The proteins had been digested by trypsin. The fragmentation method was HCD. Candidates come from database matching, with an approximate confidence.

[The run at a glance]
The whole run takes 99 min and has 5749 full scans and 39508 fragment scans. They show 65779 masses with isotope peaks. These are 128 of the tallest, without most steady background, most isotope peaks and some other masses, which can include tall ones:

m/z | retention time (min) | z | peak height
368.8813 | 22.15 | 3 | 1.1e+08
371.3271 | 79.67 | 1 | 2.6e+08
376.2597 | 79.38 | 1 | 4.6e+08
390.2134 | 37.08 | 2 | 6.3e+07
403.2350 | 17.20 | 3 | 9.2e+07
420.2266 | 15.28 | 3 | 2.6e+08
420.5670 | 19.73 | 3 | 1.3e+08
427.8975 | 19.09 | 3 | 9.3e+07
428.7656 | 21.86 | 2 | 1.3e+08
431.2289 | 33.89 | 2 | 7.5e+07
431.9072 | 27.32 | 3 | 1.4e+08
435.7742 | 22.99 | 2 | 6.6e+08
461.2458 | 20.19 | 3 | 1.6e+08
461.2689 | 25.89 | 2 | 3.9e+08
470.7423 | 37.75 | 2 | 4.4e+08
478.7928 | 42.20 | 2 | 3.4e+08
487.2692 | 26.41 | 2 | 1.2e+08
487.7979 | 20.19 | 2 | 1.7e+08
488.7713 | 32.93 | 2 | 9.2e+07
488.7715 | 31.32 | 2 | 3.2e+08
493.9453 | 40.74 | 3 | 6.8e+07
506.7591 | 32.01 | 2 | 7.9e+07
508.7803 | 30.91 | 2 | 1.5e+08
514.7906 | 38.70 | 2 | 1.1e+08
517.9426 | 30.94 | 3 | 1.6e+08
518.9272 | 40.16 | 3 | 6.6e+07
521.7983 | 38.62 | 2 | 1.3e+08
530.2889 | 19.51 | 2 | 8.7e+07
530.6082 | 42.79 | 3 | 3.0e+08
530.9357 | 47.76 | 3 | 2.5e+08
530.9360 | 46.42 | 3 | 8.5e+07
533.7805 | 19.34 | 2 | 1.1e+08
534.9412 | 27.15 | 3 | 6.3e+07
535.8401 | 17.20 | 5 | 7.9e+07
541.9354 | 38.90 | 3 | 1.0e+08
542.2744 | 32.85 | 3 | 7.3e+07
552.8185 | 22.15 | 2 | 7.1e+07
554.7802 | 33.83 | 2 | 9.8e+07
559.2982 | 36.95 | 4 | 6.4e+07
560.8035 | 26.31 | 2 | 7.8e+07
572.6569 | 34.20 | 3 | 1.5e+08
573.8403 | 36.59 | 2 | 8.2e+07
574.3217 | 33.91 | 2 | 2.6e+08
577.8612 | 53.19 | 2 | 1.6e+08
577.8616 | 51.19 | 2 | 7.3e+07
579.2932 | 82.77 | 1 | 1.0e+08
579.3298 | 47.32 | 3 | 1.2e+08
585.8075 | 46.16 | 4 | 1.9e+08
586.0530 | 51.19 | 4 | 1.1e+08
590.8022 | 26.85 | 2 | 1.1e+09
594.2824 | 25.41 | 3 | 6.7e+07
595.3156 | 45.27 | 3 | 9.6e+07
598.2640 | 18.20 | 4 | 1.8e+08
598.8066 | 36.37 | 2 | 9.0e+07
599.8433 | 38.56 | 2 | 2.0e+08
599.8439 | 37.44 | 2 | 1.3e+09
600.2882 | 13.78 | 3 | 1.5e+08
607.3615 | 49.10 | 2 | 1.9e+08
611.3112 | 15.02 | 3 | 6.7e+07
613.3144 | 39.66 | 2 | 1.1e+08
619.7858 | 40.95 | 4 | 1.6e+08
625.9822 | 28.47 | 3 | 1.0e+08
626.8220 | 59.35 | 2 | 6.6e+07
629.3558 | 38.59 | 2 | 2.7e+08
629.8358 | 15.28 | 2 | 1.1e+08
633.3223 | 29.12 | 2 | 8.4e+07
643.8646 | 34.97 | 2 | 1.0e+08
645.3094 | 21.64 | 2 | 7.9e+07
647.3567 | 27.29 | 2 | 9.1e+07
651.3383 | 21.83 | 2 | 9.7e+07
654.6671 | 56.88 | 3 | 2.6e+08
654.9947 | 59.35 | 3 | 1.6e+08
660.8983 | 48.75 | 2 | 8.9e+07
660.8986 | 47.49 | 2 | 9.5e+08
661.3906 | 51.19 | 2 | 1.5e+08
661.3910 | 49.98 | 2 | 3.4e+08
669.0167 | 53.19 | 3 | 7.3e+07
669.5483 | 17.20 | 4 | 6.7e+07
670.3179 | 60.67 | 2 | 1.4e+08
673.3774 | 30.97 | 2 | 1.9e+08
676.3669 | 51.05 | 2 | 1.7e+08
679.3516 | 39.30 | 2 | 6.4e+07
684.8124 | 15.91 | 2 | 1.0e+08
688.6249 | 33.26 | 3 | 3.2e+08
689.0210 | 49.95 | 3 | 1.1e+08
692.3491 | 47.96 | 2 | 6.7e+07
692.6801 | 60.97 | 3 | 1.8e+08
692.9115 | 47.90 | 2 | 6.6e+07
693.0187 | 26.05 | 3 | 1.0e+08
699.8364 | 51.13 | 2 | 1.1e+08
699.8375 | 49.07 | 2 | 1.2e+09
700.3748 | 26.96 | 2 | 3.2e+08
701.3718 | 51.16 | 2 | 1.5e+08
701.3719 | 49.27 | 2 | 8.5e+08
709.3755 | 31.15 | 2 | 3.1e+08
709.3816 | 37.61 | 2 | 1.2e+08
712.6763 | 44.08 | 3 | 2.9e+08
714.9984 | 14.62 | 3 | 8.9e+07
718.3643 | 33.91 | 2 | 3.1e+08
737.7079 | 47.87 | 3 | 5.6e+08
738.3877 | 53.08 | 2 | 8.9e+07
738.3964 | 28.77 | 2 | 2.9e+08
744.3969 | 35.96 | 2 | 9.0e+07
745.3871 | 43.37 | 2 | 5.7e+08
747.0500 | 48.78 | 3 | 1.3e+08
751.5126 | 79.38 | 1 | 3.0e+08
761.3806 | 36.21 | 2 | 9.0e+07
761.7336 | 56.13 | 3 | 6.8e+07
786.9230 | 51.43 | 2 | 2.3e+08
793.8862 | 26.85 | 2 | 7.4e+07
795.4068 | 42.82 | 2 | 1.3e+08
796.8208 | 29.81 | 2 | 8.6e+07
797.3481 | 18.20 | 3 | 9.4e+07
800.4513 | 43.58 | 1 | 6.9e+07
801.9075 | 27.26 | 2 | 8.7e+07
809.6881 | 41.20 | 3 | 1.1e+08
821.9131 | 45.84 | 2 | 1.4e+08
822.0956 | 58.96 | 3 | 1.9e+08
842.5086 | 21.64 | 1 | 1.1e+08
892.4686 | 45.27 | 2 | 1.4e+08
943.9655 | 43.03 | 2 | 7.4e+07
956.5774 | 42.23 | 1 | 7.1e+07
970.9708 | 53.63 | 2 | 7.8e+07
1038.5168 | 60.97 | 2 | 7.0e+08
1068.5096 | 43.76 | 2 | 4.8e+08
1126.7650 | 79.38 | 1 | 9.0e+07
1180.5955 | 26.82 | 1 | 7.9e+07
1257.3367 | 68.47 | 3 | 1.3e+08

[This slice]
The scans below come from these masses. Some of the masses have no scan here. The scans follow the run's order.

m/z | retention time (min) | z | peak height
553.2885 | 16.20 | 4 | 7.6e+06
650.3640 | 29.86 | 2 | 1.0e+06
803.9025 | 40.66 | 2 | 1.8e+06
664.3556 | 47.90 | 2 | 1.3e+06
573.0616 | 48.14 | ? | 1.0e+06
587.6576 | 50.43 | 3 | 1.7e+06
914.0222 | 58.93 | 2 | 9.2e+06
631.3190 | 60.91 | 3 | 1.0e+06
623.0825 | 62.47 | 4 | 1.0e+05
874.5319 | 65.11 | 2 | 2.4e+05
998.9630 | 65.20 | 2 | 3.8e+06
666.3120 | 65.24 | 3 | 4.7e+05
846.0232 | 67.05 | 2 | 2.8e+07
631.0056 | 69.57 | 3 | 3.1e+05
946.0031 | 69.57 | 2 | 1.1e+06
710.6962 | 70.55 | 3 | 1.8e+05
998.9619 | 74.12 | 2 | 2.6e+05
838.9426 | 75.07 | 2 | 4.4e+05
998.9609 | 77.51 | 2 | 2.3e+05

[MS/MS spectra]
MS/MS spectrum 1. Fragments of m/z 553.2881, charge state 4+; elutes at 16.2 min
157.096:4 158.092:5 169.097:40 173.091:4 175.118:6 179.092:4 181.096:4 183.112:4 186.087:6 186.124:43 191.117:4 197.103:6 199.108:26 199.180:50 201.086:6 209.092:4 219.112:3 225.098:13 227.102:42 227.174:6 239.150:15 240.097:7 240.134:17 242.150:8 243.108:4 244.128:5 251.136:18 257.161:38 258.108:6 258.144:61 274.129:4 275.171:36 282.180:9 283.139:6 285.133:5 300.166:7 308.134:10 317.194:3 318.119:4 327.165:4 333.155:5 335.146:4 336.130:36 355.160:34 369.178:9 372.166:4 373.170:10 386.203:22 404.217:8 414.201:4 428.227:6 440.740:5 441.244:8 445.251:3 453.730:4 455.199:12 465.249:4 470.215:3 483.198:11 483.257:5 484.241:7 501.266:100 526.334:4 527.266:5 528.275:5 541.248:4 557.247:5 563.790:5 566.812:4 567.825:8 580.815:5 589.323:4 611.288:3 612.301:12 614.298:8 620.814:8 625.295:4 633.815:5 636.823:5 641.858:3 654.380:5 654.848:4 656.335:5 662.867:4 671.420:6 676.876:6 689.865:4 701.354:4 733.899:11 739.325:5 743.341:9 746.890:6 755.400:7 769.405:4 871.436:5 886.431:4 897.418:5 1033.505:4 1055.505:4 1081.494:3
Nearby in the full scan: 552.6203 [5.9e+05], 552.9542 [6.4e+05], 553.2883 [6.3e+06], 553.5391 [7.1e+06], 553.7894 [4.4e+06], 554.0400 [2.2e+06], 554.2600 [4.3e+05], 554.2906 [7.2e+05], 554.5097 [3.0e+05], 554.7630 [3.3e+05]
Fragment assignments:
501.266,y4
258.144,y2-NH3
199.180,a2
257.161,y2-H2O
275.171,y2
355.160,internal-PEQ
386.203,y3-H2O
251.136,y4++
612.301,y5-H2O
404.217,y3
484.241,y4-NH3
755.400,b12++
746.890,b12-NH3++
227.174,b2
333.155,internal-FAN
483.257,y4-H2O
580.815,b9-NH3++
1033.505,y9
372.166,internal-SHF
689.865,b11-NH3++
886.431,y8
662.867,b10++
589.323,b9++
701.354,y6
470.215,internal-HFAN
ID: LIK[Succinyl]NQKQSHFANAEPEQK - 0.30

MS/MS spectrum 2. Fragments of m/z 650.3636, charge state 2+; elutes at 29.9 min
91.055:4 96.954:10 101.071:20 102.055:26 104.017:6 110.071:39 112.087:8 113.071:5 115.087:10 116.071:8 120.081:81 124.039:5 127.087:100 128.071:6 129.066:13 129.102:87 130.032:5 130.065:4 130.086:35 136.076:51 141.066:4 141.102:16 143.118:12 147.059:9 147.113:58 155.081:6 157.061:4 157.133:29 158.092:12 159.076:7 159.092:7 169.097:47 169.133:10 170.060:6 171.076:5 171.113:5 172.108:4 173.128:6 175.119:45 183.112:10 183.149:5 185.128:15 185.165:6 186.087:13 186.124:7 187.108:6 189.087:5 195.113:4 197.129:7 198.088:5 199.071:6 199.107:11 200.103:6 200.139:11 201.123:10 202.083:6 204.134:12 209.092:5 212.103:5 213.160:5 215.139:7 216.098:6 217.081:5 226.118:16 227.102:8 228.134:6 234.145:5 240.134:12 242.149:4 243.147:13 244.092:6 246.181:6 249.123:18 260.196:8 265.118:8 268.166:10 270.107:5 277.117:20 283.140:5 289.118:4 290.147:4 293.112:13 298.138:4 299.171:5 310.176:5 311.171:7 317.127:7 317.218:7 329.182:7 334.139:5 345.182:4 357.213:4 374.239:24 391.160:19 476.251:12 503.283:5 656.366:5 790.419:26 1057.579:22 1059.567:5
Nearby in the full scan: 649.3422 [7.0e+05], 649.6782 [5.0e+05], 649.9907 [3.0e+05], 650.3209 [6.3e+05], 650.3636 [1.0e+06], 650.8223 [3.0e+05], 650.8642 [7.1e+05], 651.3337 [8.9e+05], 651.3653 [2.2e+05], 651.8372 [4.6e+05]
Fragment assignments: none
ID: no peptide assigned

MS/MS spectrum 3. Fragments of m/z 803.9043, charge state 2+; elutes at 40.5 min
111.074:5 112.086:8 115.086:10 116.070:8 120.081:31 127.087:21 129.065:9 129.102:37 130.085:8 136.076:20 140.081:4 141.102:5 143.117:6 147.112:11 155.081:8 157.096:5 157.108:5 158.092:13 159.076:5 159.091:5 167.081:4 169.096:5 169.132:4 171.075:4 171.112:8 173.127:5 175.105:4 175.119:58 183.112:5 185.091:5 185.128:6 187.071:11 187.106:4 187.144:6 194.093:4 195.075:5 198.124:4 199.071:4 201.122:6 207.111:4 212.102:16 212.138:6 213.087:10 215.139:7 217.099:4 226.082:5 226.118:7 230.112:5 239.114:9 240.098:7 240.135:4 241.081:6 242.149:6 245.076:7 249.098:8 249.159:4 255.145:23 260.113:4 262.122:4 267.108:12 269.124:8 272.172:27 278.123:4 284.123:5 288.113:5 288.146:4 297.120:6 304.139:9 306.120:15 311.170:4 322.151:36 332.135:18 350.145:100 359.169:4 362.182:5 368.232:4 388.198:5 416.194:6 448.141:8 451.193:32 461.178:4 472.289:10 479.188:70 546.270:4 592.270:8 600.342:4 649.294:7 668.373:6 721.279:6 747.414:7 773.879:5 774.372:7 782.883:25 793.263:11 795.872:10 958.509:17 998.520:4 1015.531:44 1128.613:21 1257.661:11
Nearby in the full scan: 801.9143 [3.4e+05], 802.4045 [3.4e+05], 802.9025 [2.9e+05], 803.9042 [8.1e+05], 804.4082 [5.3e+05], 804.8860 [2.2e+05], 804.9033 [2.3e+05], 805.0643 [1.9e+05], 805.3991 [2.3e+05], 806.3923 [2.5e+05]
Fragment assignments:
350.145,b3
479.188,b4
175.119,y1
1015.531,y9
322.151,a3
451.193,a4
120.081,immonium F
272.172,y2
255.145,y2-NH3
127.087,internal-GP-CO
1128.613,y10
332.135,b3-H2O
958.509,y8
212.102,internal-PN
158.092,y1-NH3
267.108,internal-HE
1257.661,y11
213.087,b2
472.289,y4
239.114,internal-HE-CO
112.086,immonium R-NH3
249.098,internal-HE-H2O
155.081,internal-GP
171.112,internal-LG
269.124,internal-GPN
592.270,b5
649.294,b6
747.414,y6
143.117,internal-LG-CO
201.122,internal-SL
416.194,internal-GPNF
195.075,b2-H2O
157.108,y1-H2O
185.091,a2
173.127,internal-SL-CO
183.112,internal-SL-H2O
359.169,internal-PNF
461.178,b4-H2O
368.232,y3-NH3
600.342,y5
ID: ET[Dehydrated]HELGPNFQSLPR - 0.65; or E[Dehydrated]THELGPNFQSLPR - 0.25
The site of the modification is ambiguous.

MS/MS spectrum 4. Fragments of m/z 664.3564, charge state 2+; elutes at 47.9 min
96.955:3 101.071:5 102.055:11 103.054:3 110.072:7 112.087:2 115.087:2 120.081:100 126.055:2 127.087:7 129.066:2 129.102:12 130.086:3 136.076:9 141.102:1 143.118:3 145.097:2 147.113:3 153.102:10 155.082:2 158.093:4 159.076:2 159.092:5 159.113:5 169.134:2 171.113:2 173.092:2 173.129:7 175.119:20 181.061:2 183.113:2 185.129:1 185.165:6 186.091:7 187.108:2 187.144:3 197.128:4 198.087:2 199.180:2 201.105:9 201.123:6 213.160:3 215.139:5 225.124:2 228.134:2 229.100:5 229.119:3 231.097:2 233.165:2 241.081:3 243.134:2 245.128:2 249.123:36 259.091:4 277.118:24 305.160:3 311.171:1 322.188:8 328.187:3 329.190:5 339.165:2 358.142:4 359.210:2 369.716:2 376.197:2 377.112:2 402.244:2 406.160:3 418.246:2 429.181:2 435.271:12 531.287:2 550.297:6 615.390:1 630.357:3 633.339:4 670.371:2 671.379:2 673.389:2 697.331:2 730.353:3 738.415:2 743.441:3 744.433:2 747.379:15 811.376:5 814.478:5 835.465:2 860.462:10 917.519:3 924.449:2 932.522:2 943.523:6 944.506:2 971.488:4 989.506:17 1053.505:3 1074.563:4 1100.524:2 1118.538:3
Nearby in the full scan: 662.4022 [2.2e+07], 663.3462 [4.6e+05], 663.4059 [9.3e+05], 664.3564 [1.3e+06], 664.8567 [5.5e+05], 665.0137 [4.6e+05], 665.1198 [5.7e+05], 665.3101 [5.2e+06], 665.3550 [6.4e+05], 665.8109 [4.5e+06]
Fragment assignments:
175.119,y1
129.102,a2
102.055,immonium E
943.523,y8
101.071,immonium Q
814.478,y7
1074.563,y9
158.093,y1-NH3
630.357,y5
743.441,y6
112.087,immonium R-NH3
531.287,y4
402.244,y3
ID: GVPMEALVEQVR - 0.90
Probably mixed in: FEELNM[Oxidation]DLFR, charge 2, m/z 665.31; its peaks: b2 277.118, y2 322.188, b3 406.160, y3 435.271, y4 550.297, y5 697.331, y6 811.376, y8 1053.505

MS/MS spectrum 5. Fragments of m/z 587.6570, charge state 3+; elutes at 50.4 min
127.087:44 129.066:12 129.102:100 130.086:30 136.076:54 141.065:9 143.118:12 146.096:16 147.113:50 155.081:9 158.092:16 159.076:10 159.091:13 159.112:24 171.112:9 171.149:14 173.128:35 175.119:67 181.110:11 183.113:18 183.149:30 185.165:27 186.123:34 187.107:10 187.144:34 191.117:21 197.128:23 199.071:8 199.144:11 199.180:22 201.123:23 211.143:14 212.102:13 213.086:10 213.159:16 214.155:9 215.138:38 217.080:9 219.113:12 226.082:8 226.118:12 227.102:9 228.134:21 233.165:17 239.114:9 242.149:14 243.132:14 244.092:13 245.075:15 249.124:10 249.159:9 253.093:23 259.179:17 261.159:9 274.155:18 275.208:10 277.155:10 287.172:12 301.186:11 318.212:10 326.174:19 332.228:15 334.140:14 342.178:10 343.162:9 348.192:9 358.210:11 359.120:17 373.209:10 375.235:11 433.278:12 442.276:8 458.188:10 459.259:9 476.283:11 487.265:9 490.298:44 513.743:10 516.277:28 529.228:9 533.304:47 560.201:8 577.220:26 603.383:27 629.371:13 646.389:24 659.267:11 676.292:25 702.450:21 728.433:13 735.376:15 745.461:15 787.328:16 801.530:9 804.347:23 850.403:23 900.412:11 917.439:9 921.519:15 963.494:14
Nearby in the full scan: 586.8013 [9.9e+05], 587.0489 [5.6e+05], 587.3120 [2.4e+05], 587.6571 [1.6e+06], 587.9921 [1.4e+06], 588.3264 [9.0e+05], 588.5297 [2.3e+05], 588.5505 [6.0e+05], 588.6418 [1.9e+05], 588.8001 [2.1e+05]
Fragment assignments:
129.102,y1-H2O
147.113,y1
533.304,y5
130.086,y1-NH3
516.277,y5-NH3
577.220,b5
676.292,b6
646.389,y6
804.347,b7
191.117,a2
359.120,internal-DEN
787.328,b7-NH3
745.461,y7
334.140,b3
728.433,y7-NH3
219.113,b2
476.283,y4
301.186,y2-NH3
358.210,y3-NH3
659.267,b6-NH3
375.235,y3
900.412,b8-NH3
458.188,internal-DENV
342.178,internal-NVQ
318.212,y2
917.439,b8
343.162,internal-ENV
459.259,y4-NH3
560.201,b5-NH3
ID: FADENVQIVVLGTGK[Carbamyl]K - 0.90

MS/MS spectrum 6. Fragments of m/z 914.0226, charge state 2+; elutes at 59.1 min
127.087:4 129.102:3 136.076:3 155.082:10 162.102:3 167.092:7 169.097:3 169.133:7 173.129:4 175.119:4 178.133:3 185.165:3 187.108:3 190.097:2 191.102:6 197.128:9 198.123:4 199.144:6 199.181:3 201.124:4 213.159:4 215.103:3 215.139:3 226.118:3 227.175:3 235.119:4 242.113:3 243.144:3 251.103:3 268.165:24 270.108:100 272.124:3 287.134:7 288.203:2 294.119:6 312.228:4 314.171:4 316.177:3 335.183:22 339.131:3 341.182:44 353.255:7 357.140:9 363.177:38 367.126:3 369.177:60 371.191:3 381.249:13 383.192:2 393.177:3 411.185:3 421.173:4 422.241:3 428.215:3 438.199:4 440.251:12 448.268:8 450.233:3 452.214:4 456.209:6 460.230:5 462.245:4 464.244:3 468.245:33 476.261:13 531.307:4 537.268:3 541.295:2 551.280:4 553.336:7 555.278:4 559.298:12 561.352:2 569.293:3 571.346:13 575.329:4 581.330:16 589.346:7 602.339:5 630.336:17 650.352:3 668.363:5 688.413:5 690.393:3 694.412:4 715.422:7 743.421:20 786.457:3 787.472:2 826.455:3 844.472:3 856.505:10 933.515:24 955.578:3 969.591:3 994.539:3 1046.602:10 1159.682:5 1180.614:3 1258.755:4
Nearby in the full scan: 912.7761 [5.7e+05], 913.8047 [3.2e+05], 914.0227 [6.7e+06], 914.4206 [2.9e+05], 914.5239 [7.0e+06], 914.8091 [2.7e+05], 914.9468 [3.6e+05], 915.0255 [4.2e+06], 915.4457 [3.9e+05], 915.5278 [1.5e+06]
Fragment assignments:
933.515,y10
571.346,y6
1046.602,y11
553.336,y6-H2O
191.102,y2
668.363,b7
1159.682,y12
1258.755,y13
452.214,b5-H2O
551.280,b6-H2O
201.124,b2
173.129,a2
569.293,b6
690.393,y7-H2O
650.352,b7-H2O
541.295,a6
ID: LSPGDVVIIPAGHPVAITA - 0.90

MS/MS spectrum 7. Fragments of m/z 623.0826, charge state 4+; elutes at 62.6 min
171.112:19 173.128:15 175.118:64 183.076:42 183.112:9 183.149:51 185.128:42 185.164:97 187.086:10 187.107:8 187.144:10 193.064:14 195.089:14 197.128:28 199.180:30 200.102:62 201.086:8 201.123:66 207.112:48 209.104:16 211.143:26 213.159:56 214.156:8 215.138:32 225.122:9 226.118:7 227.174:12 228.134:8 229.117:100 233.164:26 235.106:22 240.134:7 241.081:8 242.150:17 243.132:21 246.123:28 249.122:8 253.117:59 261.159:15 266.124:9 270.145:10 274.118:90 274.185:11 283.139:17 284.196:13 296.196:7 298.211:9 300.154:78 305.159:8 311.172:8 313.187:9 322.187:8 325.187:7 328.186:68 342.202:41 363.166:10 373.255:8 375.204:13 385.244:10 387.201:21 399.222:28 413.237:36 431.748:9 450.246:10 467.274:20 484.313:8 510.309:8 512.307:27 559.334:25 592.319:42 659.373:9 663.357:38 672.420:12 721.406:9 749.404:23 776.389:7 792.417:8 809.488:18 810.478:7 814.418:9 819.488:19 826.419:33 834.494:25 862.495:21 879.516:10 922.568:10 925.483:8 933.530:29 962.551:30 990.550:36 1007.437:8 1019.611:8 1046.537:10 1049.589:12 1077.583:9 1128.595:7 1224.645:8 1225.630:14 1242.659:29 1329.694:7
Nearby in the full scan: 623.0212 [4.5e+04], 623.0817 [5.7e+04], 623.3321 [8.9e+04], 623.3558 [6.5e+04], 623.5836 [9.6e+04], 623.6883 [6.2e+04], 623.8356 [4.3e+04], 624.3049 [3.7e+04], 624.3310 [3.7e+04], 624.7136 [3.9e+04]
Fragment assignments:
175.118,y1
200.102,b2
183.076,b2-NH3
933.530,y7
559.334,y4
467.274,y7++
819.488,y6
672.420,y5
274.185,y2
814.418,y14++
431.748,b8++
313.187,b3
373.255,y3
ID: AQLVEIAHGLENSGHNFIWVVR - 0.90

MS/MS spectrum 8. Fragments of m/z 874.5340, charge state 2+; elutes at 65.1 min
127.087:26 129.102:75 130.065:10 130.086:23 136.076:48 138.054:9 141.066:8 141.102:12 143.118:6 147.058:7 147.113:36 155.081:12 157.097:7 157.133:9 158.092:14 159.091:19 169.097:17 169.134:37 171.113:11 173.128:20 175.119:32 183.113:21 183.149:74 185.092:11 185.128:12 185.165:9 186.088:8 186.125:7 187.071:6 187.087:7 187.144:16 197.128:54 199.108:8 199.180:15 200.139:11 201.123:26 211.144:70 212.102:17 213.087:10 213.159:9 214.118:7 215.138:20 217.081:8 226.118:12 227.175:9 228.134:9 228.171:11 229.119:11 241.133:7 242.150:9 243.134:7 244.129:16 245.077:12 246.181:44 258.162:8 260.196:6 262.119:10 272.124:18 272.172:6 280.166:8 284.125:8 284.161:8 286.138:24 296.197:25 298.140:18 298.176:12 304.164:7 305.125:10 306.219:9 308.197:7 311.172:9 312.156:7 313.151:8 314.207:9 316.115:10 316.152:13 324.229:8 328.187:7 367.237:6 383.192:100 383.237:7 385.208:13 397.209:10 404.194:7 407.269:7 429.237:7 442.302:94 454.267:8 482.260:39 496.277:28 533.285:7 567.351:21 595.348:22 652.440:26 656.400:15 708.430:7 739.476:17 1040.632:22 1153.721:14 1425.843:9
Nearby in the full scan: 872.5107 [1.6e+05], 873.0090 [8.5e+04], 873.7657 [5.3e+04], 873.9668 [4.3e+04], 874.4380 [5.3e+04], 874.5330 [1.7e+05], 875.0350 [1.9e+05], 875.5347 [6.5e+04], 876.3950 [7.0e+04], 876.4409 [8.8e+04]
Fragment assignments:
383.192,internal-PLD[Carbamidomethyl]
442.302,y4
129.102,y1-H2O
183.149,a2
211.144,b2
246.181,y2
482.260,internal-PLD[Carbamidomethyl]V
147.113,y1
496.277,b4
652.440,y6
296.197,internal-PVV
130.086,y1-NH3
1040.632,y10
595.348,b5
567.351,a5
739.476,y7
1153.721,y11
385.208,internal-LD[Carbamidomethyl]V
298.176,internal-LSP
228.171,y2-H2O
306.219,b3-H2O
280.166,internal-LSP-H2O
324.229,b3
407.269,internal-PLPV
308.197,internal-PLP
708.430,b6
ID: LPLD[Carbamidomethyl]VISTLSPLPVVK - 0.45; or LPLD[Carbamidomethyl]VISTISPLPVVK - 0.45
These differ only by I and L, which have the same mass.

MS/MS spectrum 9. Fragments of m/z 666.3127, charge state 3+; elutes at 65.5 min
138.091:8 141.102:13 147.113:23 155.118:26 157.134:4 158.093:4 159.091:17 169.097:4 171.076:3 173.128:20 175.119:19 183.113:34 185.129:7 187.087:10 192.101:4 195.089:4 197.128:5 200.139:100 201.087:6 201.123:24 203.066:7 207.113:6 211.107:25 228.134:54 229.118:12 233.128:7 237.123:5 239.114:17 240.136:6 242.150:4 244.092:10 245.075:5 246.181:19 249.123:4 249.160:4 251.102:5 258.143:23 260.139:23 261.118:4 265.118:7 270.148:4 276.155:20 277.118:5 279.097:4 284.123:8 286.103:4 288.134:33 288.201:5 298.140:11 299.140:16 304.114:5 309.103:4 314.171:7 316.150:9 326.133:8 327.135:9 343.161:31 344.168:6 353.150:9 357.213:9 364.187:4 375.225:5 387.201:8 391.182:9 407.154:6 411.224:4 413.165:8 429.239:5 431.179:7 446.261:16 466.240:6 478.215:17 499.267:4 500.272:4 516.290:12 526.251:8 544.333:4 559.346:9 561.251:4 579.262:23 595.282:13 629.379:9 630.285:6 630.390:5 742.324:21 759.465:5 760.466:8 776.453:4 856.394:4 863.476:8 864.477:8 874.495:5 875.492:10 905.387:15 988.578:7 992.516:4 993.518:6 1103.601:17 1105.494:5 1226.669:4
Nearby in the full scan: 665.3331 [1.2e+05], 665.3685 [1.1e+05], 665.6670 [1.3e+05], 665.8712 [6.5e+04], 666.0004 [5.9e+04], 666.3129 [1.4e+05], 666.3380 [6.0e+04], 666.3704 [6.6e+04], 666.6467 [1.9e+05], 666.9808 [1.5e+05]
Fragment assignments:
288.134,b2
343.161,internal-VQD
147.113,y1
579.262,y5
260.139,a2
258.143,y2-H2O
742.324,y6
276.155,y2
478.215,y4
159.091,immonium W
905.387,y7
187.087,y3-H2O++
391.182,y3
387.201,b3
407.154,internal-QDY
630.285,b5
1105.494,y9
304.114,internal-TSD
286.103,internal-TSD-H2O
364.187,internal-SLY
561.251,y5-H2O
ID: TWVQDYVSLYYTSDEK - 0.99
Probably mixed in: THNLEPYFESFINNLR, charge 3, m/z 665.33; its peaks: y1 175.119, b2 239.114, y2 288.201, b4 466.240, y4 516.290, b5 595.282, y7 863.476, y8 992.516

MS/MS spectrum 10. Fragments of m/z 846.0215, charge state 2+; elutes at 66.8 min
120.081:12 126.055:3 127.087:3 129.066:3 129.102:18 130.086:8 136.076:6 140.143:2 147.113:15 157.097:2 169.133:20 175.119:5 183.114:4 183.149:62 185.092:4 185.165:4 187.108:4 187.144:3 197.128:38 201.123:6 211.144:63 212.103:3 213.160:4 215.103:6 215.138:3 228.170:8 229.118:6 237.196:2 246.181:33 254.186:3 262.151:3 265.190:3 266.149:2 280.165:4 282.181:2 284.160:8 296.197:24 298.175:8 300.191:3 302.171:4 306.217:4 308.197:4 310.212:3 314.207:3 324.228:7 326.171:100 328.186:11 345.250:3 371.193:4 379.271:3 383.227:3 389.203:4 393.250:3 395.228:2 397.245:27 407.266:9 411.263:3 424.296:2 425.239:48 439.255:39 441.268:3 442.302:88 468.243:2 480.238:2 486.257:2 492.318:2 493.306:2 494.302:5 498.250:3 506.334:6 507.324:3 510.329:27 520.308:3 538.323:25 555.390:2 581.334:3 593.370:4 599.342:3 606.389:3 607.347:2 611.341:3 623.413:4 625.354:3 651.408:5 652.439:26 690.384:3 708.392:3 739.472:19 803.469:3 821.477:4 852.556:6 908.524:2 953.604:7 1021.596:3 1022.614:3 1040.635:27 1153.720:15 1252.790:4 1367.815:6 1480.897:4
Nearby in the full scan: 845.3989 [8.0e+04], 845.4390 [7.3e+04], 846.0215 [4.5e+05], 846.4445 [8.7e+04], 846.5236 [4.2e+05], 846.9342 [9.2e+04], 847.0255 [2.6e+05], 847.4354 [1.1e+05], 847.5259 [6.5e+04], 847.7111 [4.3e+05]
Fragment assignments:
326.171,internal-PLD
442.302,y4
211.144,b2
183.149,a2
425.239,internal-PLDV
439.255,b4
197.128,internal-PV
246.181,y2
510.329,a5
1040.635,y10
652.439,y6
538.323,b5
296.197,internal-PVV
169.133,internal-PV-CO
739.472,y7
129.102,y1-H2O
1153.720,y11
147.113,y1
328.186,internal-LDV
407.266,internal-PLPV
130.086,y1-NH3
284.160,internal-IST-H2O
298.175,internal-LSP
228.170,y2-H2O
953.604,y9
324.228,b3
229.118,internal-LD
852.556,y8
1367.815,y13
201.123,internal-IS
506.334,internal-PLPVV
215.103,internal-DV
651.408,b6
821.477,b8-H2O
187.108,internal-DV-CO
185.092,internal-SP
1252.790,y12
623.413,a6
185.165,internal-VI-CO
308.197,internal-PLP
183.114,internal-IS-H2O
306.217,b3-H2O
280.165,internal-LSP-H2O
1480.897,y14
213.160,internal-VI
389.203,internal-STLS
302.171,internal-IST
1021.596,b10-H2O
215.138,internal-TL
625.354,internal-PLDVIS
411.263,a4
520.308,b5-H2O
187.144,internal-TL-CO
300.191,internal-VIS
310.212,internal-LPV
345.250,y3
441.268,internal-LDVI
555.390,y5
282.181,internal-VIS-H2O
395.228,internal-SPLP
157.097,internal-SP-CO
ID: LPLDVISTLSPLPVVK - 0.50; or LPLDVISTISPLPVVK - 0.50
These differ only by I and L, which have the same mass.

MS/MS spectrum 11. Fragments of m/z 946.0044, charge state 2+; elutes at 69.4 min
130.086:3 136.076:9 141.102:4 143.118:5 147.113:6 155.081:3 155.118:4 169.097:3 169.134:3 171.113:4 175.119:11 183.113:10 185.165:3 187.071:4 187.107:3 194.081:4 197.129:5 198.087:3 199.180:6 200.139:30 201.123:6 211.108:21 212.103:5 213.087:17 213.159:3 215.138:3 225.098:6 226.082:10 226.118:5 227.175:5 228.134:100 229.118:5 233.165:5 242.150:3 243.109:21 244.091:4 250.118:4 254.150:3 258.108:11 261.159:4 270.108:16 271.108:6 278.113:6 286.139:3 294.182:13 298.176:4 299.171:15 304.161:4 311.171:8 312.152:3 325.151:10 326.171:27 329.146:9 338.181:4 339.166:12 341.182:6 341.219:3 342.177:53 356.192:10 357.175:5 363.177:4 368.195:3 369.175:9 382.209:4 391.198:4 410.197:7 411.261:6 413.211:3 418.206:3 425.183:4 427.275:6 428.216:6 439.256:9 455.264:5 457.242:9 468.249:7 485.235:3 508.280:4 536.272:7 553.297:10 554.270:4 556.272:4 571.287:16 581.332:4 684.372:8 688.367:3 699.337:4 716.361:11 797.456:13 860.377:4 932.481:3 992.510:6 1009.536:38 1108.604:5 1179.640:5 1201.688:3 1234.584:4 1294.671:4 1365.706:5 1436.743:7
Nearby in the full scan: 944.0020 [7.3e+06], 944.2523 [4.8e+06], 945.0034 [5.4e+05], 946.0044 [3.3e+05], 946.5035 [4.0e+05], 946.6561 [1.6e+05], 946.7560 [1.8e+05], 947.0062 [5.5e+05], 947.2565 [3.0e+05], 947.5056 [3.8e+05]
Fragment assignments:
228.134,b2
342.177,b3
1009.536,y8
200.139,a2
326.171,internal-PDL
211.108,b2-NH3
243.109,internal-QN
213.087,internal-PD
571.287,y4
299.171,internal-NIA
294.182,y2
797.456,y6
716.361,internal-PDLLNY
258.108,internal-AAD
553.297,internal-PDLLN
325.151,b3-NH3
356.192,internal-QNI
329.146,internal-AADA
439.256,internal-PDLL
136.076,immonium Y
457.242,y3
684.372,y5
1436.743,y13
992.510,y8-NH3
201.123,internal-DL-CO
147.113,y1
278.113,internal-NY
199.180,internal-LL-CO
357.175,internal-ADAV
1108.604,y9
1179.640,y10
143.118,internal-AV-CO
455.264,b4
197.129,internal-VP
1365.706,y12
227.175,internal-LL
229.118,internal-DL
250.118,internal-NY-CO
1294.671,y11
391.198,internal-LNY
425.183,internal-NYF
171.113,internal-AV
187.071,internal-AD
341.219,internal-LLN
169.134,internal-VP-CO
286.139,internal-DAV
130.086,y1-NH3
ID: VQNIAADAVPDLLNYFK - 0.99

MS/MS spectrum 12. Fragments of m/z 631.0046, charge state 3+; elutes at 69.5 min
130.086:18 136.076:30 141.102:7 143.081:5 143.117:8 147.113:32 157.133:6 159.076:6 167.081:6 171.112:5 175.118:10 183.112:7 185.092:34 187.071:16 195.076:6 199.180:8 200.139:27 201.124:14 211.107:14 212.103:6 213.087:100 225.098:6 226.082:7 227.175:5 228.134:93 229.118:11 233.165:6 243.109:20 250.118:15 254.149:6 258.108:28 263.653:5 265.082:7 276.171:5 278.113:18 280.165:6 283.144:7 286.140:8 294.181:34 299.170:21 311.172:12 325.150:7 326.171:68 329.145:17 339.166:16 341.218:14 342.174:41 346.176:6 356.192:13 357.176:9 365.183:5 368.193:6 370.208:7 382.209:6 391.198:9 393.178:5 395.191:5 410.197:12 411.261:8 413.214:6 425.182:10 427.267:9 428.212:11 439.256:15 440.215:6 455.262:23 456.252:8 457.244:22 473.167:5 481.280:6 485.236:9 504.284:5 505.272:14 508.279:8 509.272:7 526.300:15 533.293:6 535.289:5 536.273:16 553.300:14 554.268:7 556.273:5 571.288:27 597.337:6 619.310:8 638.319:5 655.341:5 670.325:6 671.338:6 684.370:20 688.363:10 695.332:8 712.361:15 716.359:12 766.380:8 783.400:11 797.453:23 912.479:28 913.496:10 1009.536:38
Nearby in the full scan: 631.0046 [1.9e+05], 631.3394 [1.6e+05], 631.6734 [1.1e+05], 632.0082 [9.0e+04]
The same neutral mass as scan 11, in a different charge state and at about the same time. Recurring here: scan 11's b4, y1, y2, y3, y4, y5, y6 and y8.
Fragment assignments:
213.087,internal-PD
228.134,b2
326.171,internal-PDL
342.174,b3
1009.536,y8
185.092,internal-PD-CO
294.181,y2
147.113,y1
136.076,immonium Y
258.108,internal-AAD
912.479,y7
571.288,y4
200.139,a2
797.453,y6
455.262,b4
457.244,y3
299.170,internal-NIA
243.109,internal-QN
684.370,y5
130.086,y1-NH3
278.113,internal-NY
329.145,internal-AADA
187.071,internal-AD
526.300,b5
250.118,internal-NY-CO
439.256,internal-PDLL
712.361,b7
211.107,b2-NH3
505.272,y8++
341.218,internal-LLN
553.300,internal-PDLLN
201.124,internal-DL-CO
356.192,internal-QNI
716.359,internal-PDLLNY
783.400,b8
229.118,internal-DL
425.182,internal-NYF
357.176,internal-ADAV
427.267,a4
391.198,internal-LNY
695.332,b7-NH3
766.380,b8-NH3
199.180,internal-LL-CO
143.117,internal-AV-CO
286.140,internal-DAV
325.150,b3-NH3
370.208,internal-NIAA
509.272,b5-NH3
554.268,y4-NH3
597.337,b6
440.215,y3-NH3
159.076,internal-AD-CO
276.171,y2-H2O
171.112,internal-AV
227.175,internal-LL
143.081,internal-AA
504.284,internal-LLNY
ID: VQNIAADAVPDLLNYFK - 0.99

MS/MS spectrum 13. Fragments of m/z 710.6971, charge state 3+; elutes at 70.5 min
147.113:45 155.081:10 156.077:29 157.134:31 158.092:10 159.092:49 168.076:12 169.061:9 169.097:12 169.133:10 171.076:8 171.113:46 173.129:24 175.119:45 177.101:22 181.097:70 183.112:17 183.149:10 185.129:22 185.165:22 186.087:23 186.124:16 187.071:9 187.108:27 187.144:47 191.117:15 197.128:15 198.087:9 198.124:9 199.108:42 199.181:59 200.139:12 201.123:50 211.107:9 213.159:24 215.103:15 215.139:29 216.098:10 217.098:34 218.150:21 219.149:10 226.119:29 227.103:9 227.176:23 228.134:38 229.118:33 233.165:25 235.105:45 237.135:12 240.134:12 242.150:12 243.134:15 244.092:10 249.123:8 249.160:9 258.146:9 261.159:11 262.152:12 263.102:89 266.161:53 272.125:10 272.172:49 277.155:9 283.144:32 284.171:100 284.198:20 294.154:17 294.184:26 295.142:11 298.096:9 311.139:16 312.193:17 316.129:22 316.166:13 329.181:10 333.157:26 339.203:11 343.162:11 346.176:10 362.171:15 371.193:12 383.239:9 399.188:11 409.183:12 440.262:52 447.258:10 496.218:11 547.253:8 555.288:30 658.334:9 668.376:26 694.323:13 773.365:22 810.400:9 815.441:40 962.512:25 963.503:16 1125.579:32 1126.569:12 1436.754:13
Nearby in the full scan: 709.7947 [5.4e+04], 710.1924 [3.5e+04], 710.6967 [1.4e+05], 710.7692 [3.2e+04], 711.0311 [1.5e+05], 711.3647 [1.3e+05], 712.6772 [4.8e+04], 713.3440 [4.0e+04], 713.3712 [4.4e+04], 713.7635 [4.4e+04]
Fragment assignments:
284.171,y2
263.102,b2
266.161,y2-H2O
440.262,y4
147.113,y1
235.105,a2
815.441,y7
1125.579,y9
555.288,y5
668.376,y6
333.157,internal-QGF
294.184,internal-PTI-H2O
962.512,y8
773.365,b7-H2O
312.193,internal-PTI
294.154,internal-GVH
362.171,b3
1436.754,y12
694.323,b6
409.183,internal-DGVH
343.162,internal-DVQ
272.125,internal-DGV
346.176,internal-FPT
383.239,y3
547.253,b5
ID: FDVQGFPTIYFFIDGVHK - 0.99

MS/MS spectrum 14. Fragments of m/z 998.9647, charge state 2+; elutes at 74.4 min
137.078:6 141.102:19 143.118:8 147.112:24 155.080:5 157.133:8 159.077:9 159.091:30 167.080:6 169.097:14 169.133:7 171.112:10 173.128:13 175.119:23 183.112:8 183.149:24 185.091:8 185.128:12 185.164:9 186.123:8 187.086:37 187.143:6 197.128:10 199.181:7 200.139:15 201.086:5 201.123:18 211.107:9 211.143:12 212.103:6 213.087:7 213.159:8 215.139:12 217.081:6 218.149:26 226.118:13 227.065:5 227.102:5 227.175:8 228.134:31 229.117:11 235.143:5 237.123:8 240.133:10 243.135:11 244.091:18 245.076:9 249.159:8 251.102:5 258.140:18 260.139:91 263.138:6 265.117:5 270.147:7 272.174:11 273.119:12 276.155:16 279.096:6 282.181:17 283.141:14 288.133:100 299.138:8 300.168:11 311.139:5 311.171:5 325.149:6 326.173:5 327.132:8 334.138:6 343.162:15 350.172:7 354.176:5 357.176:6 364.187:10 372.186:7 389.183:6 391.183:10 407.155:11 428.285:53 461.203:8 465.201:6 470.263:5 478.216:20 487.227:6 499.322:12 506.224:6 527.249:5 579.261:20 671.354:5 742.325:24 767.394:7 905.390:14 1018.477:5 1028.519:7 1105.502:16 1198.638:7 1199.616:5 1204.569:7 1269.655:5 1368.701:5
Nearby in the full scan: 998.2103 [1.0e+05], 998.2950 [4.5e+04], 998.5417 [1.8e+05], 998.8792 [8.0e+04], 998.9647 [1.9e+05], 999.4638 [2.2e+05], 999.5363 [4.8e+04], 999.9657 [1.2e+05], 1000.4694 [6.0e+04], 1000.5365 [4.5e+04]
Same neutral mass as scan 9, in a different charge state, but 9 min later. Shared peaks include scan 9's y1, y2, y3, y4, y5, y6, y7 and y9.
Fragment assignments:
288.133,b2
260.139,a2
159.091,immonium W
742.325,y6
147.112,y1
478.216,y4
579.261,y5
258.140,y2-H2O
1105.502,y9
276.155,y2
343.162,internal-VQD
905.390,y7
407.155,internal-QDY
391.183,y3
364.187,internal-SLY
1204.569,y10
350.172,internal-YVS
506.224,internal-VQDY
465.201,internal-DYVS
1018.477,y8
527.249,internal-SLYY
ID: TWVQDYVSLYYTSDEK - 0.99

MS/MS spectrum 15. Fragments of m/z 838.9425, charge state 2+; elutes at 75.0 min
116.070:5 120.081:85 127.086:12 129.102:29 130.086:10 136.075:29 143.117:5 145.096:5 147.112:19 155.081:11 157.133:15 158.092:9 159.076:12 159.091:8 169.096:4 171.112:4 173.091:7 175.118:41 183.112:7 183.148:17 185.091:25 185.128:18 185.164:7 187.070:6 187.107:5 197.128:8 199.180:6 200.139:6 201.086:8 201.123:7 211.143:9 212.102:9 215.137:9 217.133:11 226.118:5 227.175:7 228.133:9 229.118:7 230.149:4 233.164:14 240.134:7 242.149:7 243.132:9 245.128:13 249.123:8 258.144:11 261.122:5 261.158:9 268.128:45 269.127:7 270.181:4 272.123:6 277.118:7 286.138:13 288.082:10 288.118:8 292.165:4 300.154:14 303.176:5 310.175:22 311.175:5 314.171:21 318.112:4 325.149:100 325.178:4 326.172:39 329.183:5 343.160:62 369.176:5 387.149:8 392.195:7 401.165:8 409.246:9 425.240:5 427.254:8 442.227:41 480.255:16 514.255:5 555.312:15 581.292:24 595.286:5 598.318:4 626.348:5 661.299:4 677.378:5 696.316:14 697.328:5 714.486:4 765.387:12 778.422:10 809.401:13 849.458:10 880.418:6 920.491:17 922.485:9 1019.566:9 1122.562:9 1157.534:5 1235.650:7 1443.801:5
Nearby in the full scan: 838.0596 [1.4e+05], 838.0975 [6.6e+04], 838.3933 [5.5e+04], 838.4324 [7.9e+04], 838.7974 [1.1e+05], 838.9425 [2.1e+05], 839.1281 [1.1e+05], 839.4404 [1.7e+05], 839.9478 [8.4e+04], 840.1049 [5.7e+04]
Fragment assignments:
325.149,b4-H2O
343.160,b4
268.128,b3-H2O
442.227,b5
129.102,y1-H2O
136.075,immonium Y
185.091,b2
581.292,y5
310.175,y2
314.171,internal-LAE
147.112,y1
555.312,b6
696.316,y6
809.401,y7
286.138,b3
258.144,a3
130.086,y1-NH3
288.082,internal-DGD
1122.562,y10
922.485,y8
409.246,y3
387.149,internal-DGDV
401.165,internal-IDGD
427.254,internal-LAEI
1235.650,y11
272.123,internal-GDV
626.348,b7
329.183,internal-ATGV
270.181,internal-GVL
292.165,y2-H2O
ID: [Acetyl]-AATGVLAEIIDGDVYK - 0.99

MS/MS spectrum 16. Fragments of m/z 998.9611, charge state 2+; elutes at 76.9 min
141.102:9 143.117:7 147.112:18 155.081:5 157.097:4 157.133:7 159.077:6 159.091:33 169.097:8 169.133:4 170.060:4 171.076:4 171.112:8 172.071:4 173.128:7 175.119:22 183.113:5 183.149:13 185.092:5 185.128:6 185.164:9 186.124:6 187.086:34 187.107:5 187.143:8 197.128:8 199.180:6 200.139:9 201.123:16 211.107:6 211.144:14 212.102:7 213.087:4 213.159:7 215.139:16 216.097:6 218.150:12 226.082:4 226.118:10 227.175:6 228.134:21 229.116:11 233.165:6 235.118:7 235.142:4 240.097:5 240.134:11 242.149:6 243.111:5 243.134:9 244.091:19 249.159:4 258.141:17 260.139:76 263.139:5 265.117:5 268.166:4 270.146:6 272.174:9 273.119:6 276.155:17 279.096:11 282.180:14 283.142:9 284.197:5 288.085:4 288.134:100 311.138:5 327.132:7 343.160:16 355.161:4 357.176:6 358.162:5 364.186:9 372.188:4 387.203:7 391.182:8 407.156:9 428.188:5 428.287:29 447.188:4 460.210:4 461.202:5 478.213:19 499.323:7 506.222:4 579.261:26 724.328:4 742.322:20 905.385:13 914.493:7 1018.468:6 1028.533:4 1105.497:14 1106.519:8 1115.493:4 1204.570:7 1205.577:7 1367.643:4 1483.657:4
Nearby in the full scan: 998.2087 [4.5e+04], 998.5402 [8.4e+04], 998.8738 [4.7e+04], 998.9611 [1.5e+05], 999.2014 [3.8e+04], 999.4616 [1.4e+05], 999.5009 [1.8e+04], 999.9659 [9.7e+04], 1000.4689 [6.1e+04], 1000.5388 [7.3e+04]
The same precursor as scan 14, but 2 min later. The peaks in common include that scan's y3, y4, y5, y6, y7, y8, y9 and y10.
Fragment assignments:
288.134,b2
260.139,a2
159.091,immonium W
579.261,y5
742.322,y6
478.213,y4
147.112,y1
276.155,y2
258.141,y2-H2O
343.160,internal-VQD
1105.497,y9
905.385,y7
364.186,internal-SLY
407.156,internal-QDY
391.182,y3
1204.570,y10
1205.577,y10 iso1
387.203,b3
1018.468,y8
506.222,internal-VQDY
1367.643,y11
ID: TWVQDYVSLYYTSDEK - 0.99

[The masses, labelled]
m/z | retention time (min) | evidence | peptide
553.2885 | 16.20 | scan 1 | LIK[Succinyl]NQKQSHFANAEPEQK (only a guess)
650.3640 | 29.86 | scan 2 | no label
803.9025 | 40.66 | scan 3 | ET[Dehydrated]HELGPNFQSLPR (site uncertain)
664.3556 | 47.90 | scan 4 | GVPMEALVEQVR
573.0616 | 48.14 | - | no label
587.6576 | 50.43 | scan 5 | FADENVQIVVLGTGK[Carbamyl]K
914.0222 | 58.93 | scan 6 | LSPGDVVIIPAGHPVAITA
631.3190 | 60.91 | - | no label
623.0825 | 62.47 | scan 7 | AQLVEIAHGLENSGHNFIWVVR
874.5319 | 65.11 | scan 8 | LPLD[Carbamidomethyl]VISTLSPLPVVK (I or L uncertain)
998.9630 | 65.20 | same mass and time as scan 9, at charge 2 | TWVQDYVSLYYTSDEK
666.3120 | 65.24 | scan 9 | TWVQDYVSLYYTSDEK
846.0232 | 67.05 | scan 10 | LPLDVISTLSPLPVVK (I or L uncertain)
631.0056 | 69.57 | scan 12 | VQNIAADAVPDLLNYFK
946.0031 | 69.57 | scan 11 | VQNIAADAVPDLLNYFK
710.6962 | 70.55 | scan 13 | FDVQGFPTIYFFIDGVHK
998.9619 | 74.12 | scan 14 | TWVQDYVSLYYTSDEK
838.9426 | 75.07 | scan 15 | [Acetyl]-AATGVLAEIIDGDVYK
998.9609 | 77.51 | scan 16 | TWVQDYVSLYYTSDEK